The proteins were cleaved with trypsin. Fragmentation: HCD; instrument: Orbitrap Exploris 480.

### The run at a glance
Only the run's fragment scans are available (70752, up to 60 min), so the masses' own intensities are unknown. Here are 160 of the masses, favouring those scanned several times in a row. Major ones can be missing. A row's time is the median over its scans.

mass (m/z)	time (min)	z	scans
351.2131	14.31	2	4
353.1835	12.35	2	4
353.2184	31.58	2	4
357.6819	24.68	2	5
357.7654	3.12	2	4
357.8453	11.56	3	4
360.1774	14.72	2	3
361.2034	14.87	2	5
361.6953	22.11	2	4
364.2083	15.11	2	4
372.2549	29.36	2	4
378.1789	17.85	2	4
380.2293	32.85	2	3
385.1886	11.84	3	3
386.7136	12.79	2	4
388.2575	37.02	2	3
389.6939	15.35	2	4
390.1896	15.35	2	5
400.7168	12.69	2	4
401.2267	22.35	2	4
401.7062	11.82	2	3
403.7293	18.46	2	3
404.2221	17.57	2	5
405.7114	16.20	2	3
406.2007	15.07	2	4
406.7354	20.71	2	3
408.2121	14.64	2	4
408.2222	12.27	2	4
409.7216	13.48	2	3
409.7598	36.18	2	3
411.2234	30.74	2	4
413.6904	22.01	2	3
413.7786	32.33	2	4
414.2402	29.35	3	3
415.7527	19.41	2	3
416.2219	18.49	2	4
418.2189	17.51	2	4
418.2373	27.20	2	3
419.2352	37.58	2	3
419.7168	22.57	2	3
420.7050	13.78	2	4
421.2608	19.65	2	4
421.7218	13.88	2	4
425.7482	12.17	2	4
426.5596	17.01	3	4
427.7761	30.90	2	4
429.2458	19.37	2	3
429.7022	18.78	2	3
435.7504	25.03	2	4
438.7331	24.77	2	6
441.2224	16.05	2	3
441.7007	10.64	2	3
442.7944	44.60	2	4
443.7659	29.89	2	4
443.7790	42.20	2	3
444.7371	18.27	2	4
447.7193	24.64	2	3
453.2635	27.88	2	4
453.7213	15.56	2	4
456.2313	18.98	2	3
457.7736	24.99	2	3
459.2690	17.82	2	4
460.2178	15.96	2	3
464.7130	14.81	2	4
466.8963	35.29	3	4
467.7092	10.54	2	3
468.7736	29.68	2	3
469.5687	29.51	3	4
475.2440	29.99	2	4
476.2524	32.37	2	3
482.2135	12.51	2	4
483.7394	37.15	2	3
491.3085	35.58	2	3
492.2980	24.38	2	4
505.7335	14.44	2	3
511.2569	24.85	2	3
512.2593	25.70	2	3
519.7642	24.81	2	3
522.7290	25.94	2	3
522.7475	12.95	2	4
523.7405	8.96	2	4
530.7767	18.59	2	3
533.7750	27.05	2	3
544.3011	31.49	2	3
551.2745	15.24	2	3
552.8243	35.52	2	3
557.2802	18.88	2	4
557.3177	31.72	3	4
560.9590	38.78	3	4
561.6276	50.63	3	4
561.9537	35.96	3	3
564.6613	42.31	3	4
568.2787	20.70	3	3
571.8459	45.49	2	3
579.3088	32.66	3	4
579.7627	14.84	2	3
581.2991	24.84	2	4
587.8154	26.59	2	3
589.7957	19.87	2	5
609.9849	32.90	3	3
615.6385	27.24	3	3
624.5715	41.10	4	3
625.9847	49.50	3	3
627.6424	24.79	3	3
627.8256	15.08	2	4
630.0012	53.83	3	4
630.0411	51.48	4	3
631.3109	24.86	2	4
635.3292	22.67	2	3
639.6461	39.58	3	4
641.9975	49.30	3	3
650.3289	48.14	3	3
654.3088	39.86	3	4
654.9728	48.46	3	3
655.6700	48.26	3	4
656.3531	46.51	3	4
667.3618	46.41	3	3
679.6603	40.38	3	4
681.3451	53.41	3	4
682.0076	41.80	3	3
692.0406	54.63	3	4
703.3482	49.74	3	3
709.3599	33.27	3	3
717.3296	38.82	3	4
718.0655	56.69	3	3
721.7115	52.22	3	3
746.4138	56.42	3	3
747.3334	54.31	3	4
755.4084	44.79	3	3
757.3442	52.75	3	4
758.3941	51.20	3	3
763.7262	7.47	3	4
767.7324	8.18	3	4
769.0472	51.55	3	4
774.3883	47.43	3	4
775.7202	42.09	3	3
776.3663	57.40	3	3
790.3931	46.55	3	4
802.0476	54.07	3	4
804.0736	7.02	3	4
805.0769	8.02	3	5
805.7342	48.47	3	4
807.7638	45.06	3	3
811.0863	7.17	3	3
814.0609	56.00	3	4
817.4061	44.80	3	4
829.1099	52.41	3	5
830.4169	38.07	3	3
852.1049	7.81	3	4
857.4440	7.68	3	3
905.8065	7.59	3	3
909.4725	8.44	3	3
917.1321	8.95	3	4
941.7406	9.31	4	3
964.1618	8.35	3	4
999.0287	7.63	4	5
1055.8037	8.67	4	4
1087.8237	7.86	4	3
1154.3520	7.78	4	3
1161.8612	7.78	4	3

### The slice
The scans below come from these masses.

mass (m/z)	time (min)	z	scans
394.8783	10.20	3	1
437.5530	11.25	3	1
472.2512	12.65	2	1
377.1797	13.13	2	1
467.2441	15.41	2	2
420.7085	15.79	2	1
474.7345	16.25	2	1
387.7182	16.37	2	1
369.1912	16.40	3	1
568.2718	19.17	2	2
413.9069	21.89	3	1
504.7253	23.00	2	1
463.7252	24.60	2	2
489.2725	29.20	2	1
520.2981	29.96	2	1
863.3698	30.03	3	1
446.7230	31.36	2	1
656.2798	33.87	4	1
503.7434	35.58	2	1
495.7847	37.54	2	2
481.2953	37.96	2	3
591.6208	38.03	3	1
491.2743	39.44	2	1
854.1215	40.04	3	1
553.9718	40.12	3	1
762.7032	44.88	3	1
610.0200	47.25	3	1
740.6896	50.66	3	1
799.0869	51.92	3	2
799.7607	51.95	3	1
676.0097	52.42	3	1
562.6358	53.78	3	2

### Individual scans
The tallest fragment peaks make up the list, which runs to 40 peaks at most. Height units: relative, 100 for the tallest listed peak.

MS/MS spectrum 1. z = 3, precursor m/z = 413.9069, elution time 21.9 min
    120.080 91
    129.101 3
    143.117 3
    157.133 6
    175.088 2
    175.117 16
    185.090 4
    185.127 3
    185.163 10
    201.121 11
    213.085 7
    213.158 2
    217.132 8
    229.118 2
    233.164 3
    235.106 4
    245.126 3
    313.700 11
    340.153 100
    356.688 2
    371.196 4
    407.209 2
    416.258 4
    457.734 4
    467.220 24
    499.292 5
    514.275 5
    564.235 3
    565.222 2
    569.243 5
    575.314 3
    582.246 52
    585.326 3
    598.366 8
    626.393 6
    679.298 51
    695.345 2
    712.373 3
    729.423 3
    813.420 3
Top candidate: IVITTHESAIR
Confidence: 0.90
Ion assignments: 175.117 y1, 185.163 a2, 213.158 b2, 356.688 y6++, 407.209 y7++, 457.734 y8++, 514.275 y9++, 575.314 y5, 695.345 y6-NH3, 712.373 y6, 813.420 y7

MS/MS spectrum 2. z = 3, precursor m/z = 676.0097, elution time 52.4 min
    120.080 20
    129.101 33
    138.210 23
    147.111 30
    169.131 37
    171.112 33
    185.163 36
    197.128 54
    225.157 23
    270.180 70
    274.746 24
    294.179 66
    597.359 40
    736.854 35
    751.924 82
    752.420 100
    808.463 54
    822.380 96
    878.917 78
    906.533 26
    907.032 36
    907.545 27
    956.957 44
Top candidate: LGVLGDWDRPYLTMDFK
Confidence: 0.90
Ion assignments: 120.080 imm F, 129.101 y1-H2O, 147.111 y1, 171.112 b2, 270.180 b3, 294.179 y2, 822.380 y13++, 878.917 y14++, 956.957 y16++

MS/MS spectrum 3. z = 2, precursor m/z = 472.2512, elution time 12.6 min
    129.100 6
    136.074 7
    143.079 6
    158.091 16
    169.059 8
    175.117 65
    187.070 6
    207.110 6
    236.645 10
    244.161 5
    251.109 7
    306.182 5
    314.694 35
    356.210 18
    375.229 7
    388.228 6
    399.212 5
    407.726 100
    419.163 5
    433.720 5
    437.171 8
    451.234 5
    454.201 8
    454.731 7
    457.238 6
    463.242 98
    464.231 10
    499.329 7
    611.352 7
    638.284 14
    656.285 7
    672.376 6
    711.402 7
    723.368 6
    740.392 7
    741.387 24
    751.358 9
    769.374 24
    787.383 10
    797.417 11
Top candidate: EGERPSLR
Confidence: 0.90
Ion assignments: 158.091 y1-NH3, 169.059 b2-H2O, 175.117 y1, 187.070 b2, 236.645 y4++, 306.182 y5-NH3++, 314.694 y5++, 375.229 y3, 399.212 y7-NH3++, 407.726 y7++, 454.201 b4-H2O, 463.242 prec-H2O++, 611.352 y5-NH3, 638.284 b6-H2O, 740.392 y6-NH3, 751.358 b7-H2O, 769.374 b7, 797.417 y7-NH3

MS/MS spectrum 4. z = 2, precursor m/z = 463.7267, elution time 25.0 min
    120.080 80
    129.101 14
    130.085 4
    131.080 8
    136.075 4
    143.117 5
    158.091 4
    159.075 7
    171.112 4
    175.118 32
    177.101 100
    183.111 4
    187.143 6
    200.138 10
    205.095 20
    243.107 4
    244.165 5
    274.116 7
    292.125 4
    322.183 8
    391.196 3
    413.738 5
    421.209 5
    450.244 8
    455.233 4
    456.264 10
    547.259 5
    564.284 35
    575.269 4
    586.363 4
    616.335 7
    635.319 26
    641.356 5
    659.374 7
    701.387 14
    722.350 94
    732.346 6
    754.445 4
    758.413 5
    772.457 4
Top candidate: GFSANQFR
Confidence: 0.99
Ion assignments: 120.080 imm F, 131.080 int SA-CO, 158.091 y1-NH3, 159.075 int SA, 175.118 y1, 177.101 a2, 205.095 b2, 243.107 int NQ, 274.116 b3-H2O, 292.125 b3, 322.183 y2, 450.244 y3, 547.259 y4-NH3, 564.284 y4, 635.319 y5, 722.350 y6

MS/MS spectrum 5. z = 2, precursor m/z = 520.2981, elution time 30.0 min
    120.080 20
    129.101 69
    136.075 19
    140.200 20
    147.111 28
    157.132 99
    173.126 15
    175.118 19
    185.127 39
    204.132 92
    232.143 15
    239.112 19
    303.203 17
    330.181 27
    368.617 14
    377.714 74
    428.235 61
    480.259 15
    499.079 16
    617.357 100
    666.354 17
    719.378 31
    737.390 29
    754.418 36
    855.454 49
Top candidate: AITHGVSAVGK
Confidence: 0.99
Ion assignments: 129.101 y1-H2O, 147.111 y1, 157.132 a2, 185.127 b2, 204.132 y2, 239.112 int TH, 303.203 y3, 377.714 y8++, 428.235 y9++, 480.259 b5, 617.357 y7, 666.354 b7, 719.378 b8-H2O, 737.390 b8, 754.418 y8, 855.454 y9

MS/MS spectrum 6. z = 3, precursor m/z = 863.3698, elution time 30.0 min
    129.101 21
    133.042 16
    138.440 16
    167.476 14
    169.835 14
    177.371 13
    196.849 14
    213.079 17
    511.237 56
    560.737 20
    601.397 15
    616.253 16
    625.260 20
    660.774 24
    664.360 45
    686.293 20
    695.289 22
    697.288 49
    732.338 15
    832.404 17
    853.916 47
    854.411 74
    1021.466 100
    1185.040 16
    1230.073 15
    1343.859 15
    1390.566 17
Top candidate: EHNLHTVC[Carbamidomethyl]EEASC[Carbamidomethyl]PNIGEC[Carbamidomethyl]FGK
Confidence: 0.90
Ion assignments: 129.101 y1-H2O, 133.042 imm C(cam), 511.237 y4, 560.737 b9++, 616.253 b10-H2O++, 625.260 b10++, 660.774 b11++, 695.289 b12-H2O++, 697.288 y6, 732.338 b6, 1021.466 y9, 1390.566 b12-NH3

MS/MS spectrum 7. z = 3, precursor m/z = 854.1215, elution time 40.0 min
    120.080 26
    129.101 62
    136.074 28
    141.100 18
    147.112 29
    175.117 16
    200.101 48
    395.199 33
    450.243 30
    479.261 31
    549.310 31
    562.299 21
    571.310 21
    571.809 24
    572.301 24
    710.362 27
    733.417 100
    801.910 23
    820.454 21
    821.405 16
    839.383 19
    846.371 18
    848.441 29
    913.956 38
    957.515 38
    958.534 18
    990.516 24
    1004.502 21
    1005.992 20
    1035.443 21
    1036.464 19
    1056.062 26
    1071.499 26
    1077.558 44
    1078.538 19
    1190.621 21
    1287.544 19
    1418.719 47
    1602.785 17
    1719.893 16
Top candidate: AQLHVISAHPSPMLSAADPTFQLK isolated at M+1
Confidence: 0.99
Ion assignments: 120.080 imm F, 129.101 y1-H2O, 147.112 y1, 200.101 b2, 450.243 b4, 479.261 b9++, 549.310 b5, 562.299 b11-H2O++, 571.310 b11++, 571.809 b11++ isotope, 733.417 y6, 801.910 y15++, 820.454 b8, 848.441 y7, 913.956 b18++, 957.515 b9, 990.516 y9, 1004.502 b20-NH3++, 1077.558 y10, 1190.621 y11, 1418.719 y13, 1602.785 y15

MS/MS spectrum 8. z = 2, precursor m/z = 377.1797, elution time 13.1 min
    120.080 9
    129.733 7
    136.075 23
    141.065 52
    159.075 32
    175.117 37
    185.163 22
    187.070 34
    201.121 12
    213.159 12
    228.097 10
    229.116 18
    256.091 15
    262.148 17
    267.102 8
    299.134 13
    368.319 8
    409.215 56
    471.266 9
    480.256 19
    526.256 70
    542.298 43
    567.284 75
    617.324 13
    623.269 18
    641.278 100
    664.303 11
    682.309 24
Top candidate: ADSAFSR
Confidence: 0.98
Ion assignments: 120.080 imm F, 159.075 a2, 175.117 y1, 187.070 b2, 256.091 b3-H2O, 262.148 y2, 409.215 y3, 480.256 y4, 567.284 y5, 664.303 y6-H2O, 682.309 y6

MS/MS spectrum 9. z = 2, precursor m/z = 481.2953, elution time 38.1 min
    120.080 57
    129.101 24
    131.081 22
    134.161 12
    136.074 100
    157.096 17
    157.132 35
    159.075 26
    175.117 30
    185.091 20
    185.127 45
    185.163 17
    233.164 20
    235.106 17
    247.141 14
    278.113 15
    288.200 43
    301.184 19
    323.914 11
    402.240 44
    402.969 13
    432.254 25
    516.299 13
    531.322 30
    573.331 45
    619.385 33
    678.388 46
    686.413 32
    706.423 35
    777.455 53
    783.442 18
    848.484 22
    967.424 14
Top candidate: IAVFVGSLR
Confidence: 0.99
Ion assignments: 120.080 imm F, 157.132 a2, 175.117 y1, 185.127 b2, 288.200 y2, 432.254 y4, 531.322 y5, 678.388 y6, 777.455 y7, 848.484 y8

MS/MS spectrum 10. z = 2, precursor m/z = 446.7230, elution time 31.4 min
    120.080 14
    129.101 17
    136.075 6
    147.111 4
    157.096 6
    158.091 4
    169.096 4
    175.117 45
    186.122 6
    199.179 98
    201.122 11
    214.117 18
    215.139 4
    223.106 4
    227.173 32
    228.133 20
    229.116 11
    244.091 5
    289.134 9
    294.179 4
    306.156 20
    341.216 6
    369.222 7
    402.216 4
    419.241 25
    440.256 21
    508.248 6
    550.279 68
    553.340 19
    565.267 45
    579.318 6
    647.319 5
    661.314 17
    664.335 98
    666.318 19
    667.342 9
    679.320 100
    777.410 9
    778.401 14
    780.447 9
Top candidate: GGVEMLMR
Confidence: 0.99
Ion assignments: 158.091 y1-NH3, 175.117 y1, 186.122 a3, 214.117 b3, 289.134 y2-NH3, 306.156 y2, 402.216 y3-NH3, 419.241 y3, 550.279 y4, 661.314 y5-H2O, 679.320 y5

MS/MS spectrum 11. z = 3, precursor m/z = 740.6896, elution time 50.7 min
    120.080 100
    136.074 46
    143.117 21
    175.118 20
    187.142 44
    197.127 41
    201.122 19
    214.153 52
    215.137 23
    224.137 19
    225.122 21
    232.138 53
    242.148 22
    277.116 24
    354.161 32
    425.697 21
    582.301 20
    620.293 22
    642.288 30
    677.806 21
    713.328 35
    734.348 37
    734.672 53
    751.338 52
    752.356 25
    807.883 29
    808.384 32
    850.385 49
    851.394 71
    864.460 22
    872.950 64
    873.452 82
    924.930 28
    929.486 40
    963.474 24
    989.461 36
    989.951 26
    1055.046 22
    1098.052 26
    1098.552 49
Top candidate: QLEFSLFDFELHATHGDGR isolated at M+1
Confidence: 0.99
Ion assignments: 120.080 imm F, 175.118 y1, 201.122 int SL, 214.153 a2, 224.137 b2-H2O, 225.122 b2-NH3, 232.138 y2, 242.148 b2, 277.116 int EF, 354.161 b3-NH3, 425.697 y8++, 620.293 y11++, 642.288 y6, 677.806 y12++, 713.328 y7, 734.348 prec-H2O+++, 734.672 prec-NH3+++, 751.338 y13++, 807.883 y14++, 808.384 y14++ isotope, 850.385 y8, 851.394 y15++, 924.930 y16++, 963.474 y9

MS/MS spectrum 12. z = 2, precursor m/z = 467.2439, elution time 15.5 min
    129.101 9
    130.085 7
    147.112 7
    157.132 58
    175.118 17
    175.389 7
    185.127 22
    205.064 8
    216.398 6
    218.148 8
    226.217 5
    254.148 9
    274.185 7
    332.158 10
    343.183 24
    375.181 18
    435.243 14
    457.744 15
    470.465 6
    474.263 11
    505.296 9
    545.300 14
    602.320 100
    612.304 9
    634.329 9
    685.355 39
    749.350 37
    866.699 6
Top candidate: ALM[Oxidation]GAEAVR
Confidence: 0.99
Ion assignments: 157.132 a2, 175.118 y1, 185.127 b2, 205.064 int M[Oxidation]G, 274.185 y2, 332.158 b3, 343.183 y7-CH4SO++, 375.181 y7++, 435.243 prec-CH4SO++, 474.263 y4, 545.300 y5, 602.320 y6, 685.355 y7-CH4SO, 749.350 y7

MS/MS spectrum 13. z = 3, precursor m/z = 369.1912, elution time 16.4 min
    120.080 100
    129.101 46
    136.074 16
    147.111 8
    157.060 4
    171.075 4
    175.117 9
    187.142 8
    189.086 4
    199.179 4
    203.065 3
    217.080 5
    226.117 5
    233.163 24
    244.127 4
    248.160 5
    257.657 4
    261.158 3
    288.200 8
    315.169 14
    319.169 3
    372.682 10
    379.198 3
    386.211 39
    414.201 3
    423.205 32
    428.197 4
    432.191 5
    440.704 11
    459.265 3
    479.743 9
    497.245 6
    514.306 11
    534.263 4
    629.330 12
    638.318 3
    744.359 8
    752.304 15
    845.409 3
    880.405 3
Top candidate: FLTDDKPNR
Confidence: 0.99
Ion assignments: 120.080 imm F, 175.117 y1, 189.086 int TD-CO, 217.080 int TD, 233.163 a2, 244.127 int DK, 257.657 y4++, 261.158 b2, 315.169 y5++, 372.682 y6++, 386.211 y3, 414.201 y7-H2O++, 423.205 y7++, 479.743 y8++, 514.306 y4, 629.330 y5, 744.359 y6, 845.409 y7

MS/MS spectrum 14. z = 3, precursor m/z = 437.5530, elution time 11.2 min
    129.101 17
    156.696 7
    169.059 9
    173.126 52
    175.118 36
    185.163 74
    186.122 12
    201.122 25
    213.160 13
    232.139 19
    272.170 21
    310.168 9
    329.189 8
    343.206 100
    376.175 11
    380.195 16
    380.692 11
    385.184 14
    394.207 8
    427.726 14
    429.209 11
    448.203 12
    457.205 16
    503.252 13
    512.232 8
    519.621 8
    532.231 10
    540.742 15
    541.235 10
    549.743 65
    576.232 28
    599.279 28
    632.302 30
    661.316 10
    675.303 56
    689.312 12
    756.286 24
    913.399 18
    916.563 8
Top candidate: IVGQSGHSSDPAR
Confidence: 0.99
Ion assignments: 175.118 y1, 185.163 a2, 213.160 b2, 343.206 y3, 376.175 y7-H2O++, 385.184 y7++, 448.203 y9-H2O++, 457.205 y9++, 512.232 y10-H2O++, 540.742 y11-H2O++, 541.235 y11-NH3++, 549.743 y11++, 599.279 y12++, 632.302 y6, 913.399 y9

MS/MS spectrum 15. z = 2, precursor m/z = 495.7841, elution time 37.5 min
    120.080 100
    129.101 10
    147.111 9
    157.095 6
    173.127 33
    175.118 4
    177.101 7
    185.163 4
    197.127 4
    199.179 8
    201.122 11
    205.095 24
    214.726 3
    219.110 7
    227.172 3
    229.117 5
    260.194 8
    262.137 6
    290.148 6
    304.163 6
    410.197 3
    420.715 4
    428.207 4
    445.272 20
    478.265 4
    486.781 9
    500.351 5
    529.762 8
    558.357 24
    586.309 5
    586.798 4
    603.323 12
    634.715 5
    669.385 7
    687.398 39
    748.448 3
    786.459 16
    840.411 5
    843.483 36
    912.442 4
Top candidate: FGVELGGALK
Confidence: 0.99
Ion assignments: 120.080 imm F, 129.101 y1-H2O, 147.111 y1, 157.095 int GV, 177.101 a2, 201.122 int VE-CO, 205.095 b2, 229.117 int VE, 260.194 y2, 304.163 b3, 445.272 y5, 486.781 prec-H2O++, 558.357 y6, 669.385 y7-H2O, 687.398 y7, 786.459 y8, 843.483 y9

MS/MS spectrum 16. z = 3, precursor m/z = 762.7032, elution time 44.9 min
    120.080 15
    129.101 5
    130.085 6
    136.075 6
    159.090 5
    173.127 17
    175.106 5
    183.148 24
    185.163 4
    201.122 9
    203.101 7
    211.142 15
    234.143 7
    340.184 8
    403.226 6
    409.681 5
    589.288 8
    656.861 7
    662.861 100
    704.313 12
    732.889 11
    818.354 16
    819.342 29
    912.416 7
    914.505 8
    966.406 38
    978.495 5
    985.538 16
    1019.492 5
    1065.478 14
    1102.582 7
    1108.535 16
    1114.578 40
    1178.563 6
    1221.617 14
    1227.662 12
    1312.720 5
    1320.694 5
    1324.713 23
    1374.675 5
Top candidate: not identified

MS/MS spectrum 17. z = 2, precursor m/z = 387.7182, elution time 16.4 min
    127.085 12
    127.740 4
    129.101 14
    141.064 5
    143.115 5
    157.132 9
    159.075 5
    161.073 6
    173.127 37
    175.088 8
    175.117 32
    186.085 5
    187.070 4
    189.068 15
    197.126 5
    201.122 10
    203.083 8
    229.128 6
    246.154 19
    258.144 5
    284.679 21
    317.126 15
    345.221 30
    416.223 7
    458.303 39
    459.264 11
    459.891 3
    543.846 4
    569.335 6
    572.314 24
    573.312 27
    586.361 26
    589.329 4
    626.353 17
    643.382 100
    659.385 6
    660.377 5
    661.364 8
Top candidate: MGQIVAR
Confidence: 0.99
Ion assignments: 161.073 a2, 175.117 y1, 186.085 int GQ, 189.068 b2, 229.128 y2-NH3, 246.154 y2, 317.126 b3, 345.221 y3, 458.303 y4, 569.335 y5-NH3, 586.361 y5, 626.353 y6-NH3, 643.382 y6

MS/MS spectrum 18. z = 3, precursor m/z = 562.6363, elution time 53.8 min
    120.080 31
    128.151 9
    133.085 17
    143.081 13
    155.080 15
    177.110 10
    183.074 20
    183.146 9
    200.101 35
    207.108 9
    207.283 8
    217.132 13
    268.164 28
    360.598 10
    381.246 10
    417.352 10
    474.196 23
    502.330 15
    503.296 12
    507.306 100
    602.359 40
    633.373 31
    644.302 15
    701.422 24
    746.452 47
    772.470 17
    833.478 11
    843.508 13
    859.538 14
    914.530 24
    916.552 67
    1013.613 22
Top candidate: AQPFNDVAAAVVNTLR
Confidence: 0.99
Ion assignments: 120.080 imm F, 143.081 int AA, 183.074 b2-NH3, 200.101 b2, 474.196 int PFND, 503.296 y4, 507.306 y10++, 602.359 y5, 644.302 int PFNDVA, 701.422 y6, 772.470 y7, 843.508 y8, 914.530 y9, 1013.613 y10

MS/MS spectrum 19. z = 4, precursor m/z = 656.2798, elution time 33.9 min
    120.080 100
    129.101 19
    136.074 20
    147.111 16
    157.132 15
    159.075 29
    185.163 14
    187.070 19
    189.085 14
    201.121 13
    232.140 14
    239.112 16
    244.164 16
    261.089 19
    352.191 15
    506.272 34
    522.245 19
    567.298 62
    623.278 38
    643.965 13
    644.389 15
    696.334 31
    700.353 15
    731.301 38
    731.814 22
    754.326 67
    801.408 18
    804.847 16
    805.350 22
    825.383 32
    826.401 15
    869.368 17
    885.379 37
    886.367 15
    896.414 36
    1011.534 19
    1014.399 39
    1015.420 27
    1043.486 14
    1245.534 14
Top candidate: THLGSEEMEFSESDFAEEPTHGR
Confidence: 0.99
Ion assignments: 120.080 imm F, 232.140 y2, 239.112 b2, 261.089 int EM, 352.191 b3, 522.245 y9++, 567.298 y5, 623.278 y11++, 696.334 y6, 731.301 y13++, 754.326 b7, 804.847 y14++, 805.350 y14++ isotope, 825.383 y7, 869.368 y15++, 885.379 b8, 896.414 y8, 1014.399 b9, 1043.486 y9, 1245.534 y11

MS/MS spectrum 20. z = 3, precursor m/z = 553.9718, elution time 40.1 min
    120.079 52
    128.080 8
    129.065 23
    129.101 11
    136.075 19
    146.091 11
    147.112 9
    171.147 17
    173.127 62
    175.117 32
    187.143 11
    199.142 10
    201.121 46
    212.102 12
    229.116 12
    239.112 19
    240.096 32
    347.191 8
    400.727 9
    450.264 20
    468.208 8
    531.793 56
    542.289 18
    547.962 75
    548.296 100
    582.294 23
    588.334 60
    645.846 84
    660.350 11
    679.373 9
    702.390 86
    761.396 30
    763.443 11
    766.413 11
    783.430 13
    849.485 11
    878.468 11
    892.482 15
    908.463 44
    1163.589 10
Top candidate: QQLDLYVC[Carbamidomethyl]LRPVR
Confidence: 0.99
Ion assignments: 136.075 imm Y, 175.117 y1, 201.121 int LD-CO, 229.116 int LD, 239.112 b2-H2O, 240.096 b2-NH3, 400.727 y6++, 450.264 y7++, 468.208 b4-NH3, 531.793 y8++, 547.962 prec-H2O+++, 548.296 prec-NH3+++, 588.334 y9++, 645.846 y10++, 702.390 y11++, 766.413 y12++, 783.430 y6-NH3

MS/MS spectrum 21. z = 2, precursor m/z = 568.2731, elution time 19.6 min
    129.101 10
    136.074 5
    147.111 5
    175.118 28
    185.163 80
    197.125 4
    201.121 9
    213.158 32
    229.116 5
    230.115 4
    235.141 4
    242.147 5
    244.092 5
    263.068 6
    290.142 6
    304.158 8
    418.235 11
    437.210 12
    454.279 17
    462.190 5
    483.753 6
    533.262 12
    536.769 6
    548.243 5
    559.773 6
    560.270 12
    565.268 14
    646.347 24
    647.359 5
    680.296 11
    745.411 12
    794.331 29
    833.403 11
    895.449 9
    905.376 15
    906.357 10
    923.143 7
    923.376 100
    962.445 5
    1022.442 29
Top candidate: IVENDQFDR
Confidence: 0.99
Ion assignments: 175.118 y1, 185.163 a2, 201.121 int VE-CO, 213.158 b2, 229.116 int VE, 244.092 int EN, 290.142 y2, 437.210 y3, 462.190 y7++, 548.243 y4-NH3, 565.268 y4, 680.296 y5, 794.331 y6, 905.376 y7-H2O, 906.357 y7-NH3, 923.376 y7, 1022.442 y8

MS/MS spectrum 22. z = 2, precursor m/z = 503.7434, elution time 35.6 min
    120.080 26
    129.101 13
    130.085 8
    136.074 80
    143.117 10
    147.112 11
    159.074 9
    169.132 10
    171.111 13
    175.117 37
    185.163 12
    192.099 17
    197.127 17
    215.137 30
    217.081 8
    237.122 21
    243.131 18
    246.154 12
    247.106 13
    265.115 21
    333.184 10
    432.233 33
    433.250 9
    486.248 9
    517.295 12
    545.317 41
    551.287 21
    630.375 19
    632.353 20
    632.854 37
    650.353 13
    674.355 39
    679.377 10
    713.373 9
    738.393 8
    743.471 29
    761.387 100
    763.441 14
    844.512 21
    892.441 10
Top candidate: GGMSELWAR
Confidence: 0.99
Ion assignments: 175.117 y1, 246.154 y2, 432.233 y3, 545.317 y4, 674.355 y5, 761.387 y6

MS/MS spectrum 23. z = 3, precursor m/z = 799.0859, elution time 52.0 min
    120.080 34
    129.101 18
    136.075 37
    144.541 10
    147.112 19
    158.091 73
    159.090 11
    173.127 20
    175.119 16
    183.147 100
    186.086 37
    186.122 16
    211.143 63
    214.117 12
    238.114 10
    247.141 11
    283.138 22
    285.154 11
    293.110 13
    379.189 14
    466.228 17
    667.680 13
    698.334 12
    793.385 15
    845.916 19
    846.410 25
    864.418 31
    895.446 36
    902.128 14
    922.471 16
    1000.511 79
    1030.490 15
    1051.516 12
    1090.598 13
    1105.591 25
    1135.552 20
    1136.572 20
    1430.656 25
Top candidate: NAPLPIVFITGHGDVPMAVSTMK
Confidence: 0.90
Ion assignments: 120.080 imm F, 129.101 y1-H2O, 147.112 y1, 158.091 a2, 183.147 int PL-CO, 186.086 b2, 211.143 int PL, 247.141 int VF, 283.138 b3, 379.189 b4-NH3, 466.228 y4, 845.916 y16++, 846.410 y8-H2O, 864.418 y8, 895.446 y17++, 1000.511 y19++, 1105.591 y21++, 1135.552 y11, 1430.656 y14

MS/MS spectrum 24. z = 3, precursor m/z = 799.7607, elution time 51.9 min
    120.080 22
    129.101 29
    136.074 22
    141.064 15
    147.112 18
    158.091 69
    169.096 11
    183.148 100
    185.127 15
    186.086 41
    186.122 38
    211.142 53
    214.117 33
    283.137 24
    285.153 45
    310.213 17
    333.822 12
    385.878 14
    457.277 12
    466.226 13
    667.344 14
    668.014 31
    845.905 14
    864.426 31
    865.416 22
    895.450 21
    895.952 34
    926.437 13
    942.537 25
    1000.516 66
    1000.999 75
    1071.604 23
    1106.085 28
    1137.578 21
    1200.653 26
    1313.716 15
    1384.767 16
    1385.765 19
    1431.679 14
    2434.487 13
Top candidate: NAPLPIVFITGHGDVPMAVSTMK isolated at M+2
Confidence: 0.90
Ion assignments: 120.080 imm F, 129.101 y1-H2O, 147.112 y1, 158.091 a2, 186.086 b2, 283.137 b3, 310.213 int PIV, 457.277 int PIVF, 466.226 y4, 845.905 y16++, 864.426 y8, 895.450 y17++, 895.952 y17++ isotope, 1000.516 y19++

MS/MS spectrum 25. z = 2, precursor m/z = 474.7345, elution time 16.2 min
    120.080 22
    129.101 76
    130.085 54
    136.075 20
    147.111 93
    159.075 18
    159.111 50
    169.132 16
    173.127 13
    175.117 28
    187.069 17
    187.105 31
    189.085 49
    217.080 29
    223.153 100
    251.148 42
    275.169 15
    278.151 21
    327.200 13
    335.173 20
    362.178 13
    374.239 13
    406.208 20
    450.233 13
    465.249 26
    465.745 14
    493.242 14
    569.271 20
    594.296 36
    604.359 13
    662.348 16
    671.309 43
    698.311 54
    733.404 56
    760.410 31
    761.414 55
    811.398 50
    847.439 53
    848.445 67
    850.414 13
Top candidate: HIEYAGMK
Confidence: 0.99
Ion assignments: 129.101 y1-H2O, 130.085 y1-NH3, 136.075 imm Y, 147.111 y1, 223.153 a2, 251.148 b2, 278.151 y2, 335.173 y3, 362.178 b3-H2O, 406.208 y4, 569.271 y5, 671.309 b6, 698.311 y6, 811.398 y7

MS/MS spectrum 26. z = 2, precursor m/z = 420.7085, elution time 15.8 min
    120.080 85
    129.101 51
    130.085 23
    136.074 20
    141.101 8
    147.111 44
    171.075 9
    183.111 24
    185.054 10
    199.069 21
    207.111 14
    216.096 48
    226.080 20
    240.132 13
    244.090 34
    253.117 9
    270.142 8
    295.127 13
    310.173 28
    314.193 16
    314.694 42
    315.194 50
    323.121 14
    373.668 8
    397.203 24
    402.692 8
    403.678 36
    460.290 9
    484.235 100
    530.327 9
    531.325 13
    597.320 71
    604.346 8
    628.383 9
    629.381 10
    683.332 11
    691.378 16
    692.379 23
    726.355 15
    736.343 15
Top candidate: NEISSYK
Confidence: 0.50
Competing matches: NELSSYK [0.50]
Ion assignments (best match): 129.101 y1-H2O, 130.085 y1-NH3, 136.074 imm Y, 147.111 y1, 216.096 a2, 226.080 b2-H2O, 244.090 b2, 310.173 y2, 397.203 y3, 484.235 y4, 597.320 y5, 726.355 y6

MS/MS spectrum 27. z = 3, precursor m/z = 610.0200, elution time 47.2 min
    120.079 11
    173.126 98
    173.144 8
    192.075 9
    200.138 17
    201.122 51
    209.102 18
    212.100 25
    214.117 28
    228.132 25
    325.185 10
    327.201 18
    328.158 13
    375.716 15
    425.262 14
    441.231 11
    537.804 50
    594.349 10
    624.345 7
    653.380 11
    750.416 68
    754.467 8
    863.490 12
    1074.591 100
Top candidate: TVLNVNIPNLPLDHIR
Confidence: 0.90
Ion assignments: 173.126 a2, 200.138 int LN-CO, 201.122 b2, 212.100 int PN, 214.117 int NV, 228.132 int LN, 325.185 int NIP, 327.201 int VLN, 328.158 int NVN, 375.716 y6++, 425.262 y3, 537.804 y9++, 594.349 y10++, 624.345 b6-NH3, 653.380 y5, 750.416 y6, 1074.591 y9

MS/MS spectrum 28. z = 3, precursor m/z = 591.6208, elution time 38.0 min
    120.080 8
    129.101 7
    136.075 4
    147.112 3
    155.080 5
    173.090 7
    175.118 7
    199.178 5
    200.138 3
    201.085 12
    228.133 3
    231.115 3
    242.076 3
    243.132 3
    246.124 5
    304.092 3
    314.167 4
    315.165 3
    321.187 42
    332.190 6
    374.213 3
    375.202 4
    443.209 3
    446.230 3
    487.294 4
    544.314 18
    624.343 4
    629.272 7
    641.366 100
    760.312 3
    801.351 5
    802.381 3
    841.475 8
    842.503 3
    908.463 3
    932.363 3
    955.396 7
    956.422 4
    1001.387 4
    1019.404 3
Top candidate: AEIEGEMGDSLPGLQAR
Confidence: 0.99
Ion assignments: 155.080 int PG, 173.090 a2, 175.118 y1, 201.085 b2, 243.132 int EI, 304.092 int MGD, 314.167 b3, 321.187 y6++, 374.213 y3, 443.209 b4, 487.294 y4, 544.314 y5, 624.343 y6-NH3, 629.272 b6, 641.366 y6, 760.312 b7, 841.475 y8, 932.363 b9, 1001.387 b10-H2O

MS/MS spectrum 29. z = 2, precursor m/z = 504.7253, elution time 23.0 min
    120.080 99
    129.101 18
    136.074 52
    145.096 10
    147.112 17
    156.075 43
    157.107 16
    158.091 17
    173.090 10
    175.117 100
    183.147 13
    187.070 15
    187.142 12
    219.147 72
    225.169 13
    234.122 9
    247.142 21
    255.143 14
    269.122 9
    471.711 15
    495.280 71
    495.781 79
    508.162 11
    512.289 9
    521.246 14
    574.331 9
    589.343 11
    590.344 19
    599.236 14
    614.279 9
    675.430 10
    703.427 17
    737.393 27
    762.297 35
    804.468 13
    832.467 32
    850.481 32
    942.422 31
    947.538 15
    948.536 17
Top candidate: FVYNDDVH
Confidence: 0.70
Competing matches: another sequence or form [0.30]
Ion assignments: 120.080 imm F, 136.074 imm Y, 156.075 y1, 219.147 a2, 247.142 b2, 255.143 y2, 508.162 int YNDD, 599.236 y5, 762.297 y6

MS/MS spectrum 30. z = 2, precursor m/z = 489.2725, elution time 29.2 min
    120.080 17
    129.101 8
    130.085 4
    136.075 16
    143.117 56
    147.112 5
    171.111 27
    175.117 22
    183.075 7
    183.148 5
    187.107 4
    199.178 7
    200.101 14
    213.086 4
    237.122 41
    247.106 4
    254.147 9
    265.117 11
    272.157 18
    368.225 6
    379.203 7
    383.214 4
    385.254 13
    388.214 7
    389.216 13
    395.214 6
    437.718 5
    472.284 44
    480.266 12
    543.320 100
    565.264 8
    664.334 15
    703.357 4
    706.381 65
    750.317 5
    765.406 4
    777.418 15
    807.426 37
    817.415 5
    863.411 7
Top candidate: GLTYASPLR
Confidence: 0.99
Ion assignments: 136.075 imm Y, 143.117 a2, 171.111 b2, 175.117 y1, 237.122 int TY-CO, 247.106 int TY-H2O, 254.147 b3-H2O, 265.117 int TY, 272.157 b3, 368.225 y3-NH3, 385.254 y3, 395.214 y7-H2O++, 472.284 y4, 480.266 prec-H2O++, 543.320 y5, 706.381 y6, 807.426 y7

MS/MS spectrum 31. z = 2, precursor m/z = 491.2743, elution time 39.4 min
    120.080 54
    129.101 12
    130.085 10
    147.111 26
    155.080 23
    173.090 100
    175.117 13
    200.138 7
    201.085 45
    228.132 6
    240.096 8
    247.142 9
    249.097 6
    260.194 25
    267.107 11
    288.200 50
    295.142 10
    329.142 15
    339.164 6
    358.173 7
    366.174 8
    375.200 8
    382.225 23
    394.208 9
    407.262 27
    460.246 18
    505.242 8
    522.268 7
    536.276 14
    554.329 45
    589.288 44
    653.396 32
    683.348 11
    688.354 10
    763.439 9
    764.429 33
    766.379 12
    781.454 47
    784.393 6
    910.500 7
Top candidate: AEQVFFLK
Confidence: 0.99
Ion assignments: 120.080 imm F, 129.101 y1-H2O, 130.085 y1-NH3, 147.111 y1, 173.090 a2, 200.138 int QV-CO, 201.085 b2, 228.132 int QV, 247.142 int VF, 260.194 y2, 295.142 int FF, 329.142 b3, 375.200 int QVF, 394.208 int VFF, 407.262 y3, 522.268 int QVFF, 554.329 y4, 653.396 y5, 764.429 y6-NH3, 781.454 y6, 910.500 y7

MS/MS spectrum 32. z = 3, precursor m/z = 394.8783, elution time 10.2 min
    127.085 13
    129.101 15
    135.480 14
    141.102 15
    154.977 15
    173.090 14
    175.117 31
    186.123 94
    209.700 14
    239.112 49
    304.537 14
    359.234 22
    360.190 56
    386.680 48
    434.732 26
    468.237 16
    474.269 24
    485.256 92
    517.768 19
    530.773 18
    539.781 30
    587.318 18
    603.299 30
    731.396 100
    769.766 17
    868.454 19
Top candidate: NVTHKEDAIR
Confidence: 0.65
Competing matches: NVTHKEDALR [0.35]
Ion assignments (best match): 175.117 y1, 186.123 a2, 239.112 int TH, 359.234 y3, 434.732 y7++, 474.269 y4, 485.256 y8++, 603.299 y5, 731.396 y6, 868.454 y7

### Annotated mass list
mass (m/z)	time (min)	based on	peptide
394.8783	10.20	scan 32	NVTHKEDAIR (I or L uncertain)
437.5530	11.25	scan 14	IVGQSGHSSDPAR
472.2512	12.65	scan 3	EGERPSLR
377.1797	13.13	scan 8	ADSAFSR
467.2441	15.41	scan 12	ALM[Oxidation]GAEAVR
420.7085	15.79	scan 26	NEISSYK (I or L uncertain)
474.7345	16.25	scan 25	HIEYAGMK
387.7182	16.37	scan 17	MGQIVAR
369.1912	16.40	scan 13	FLTDDKPNR
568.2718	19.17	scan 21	IVENDQFDR
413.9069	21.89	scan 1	IVITTHESAIR
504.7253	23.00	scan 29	FVYNDDVH (uncertain)
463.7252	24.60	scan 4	GFSANQFR
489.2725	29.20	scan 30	GLTYASPLR
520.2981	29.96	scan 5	AITHGVSAVGK
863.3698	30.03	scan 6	EHNLHTVC[Carbamidomethyl]EEASC[Carbamidomethyl]PNIGEC[Carbamidomethyl]FGK
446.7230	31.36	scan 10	GGVEMLMR
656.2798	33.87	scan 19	THLGSEEMEFSESDFAEEPTHGR
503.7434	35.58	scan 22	GGMSELWAR
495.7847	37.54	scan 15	FGVELGGALK
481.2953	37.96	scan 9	IAVFVGSLR
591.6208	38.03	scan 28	AEIEGEMGDSLPGLQAR
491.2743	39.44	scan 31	AEQVFFLK
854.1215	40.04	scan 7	AQLHVISAHPSPMLSAADPTFQLK isolated at M+1
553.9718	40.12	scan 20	QQLDLYVC[Carbamidomethyl]LRPVR
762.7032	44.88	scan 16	unknown
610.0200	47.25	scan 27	TVLNVNIPNLPLDHIR
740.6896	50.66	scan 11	QLEFSLFDFELHATHGDGR isolated at M+1
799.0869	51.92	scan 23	NAPLPIVFITGHGDVPMAVSTMK
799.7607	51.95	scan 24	NAPLPIVFITGHGDVPMAVSTMK isolated at M+2
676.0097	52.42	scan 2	LGVLGDWDRPYLTMDFK
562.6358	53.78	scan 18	AQPFNDVAAAVVNTLR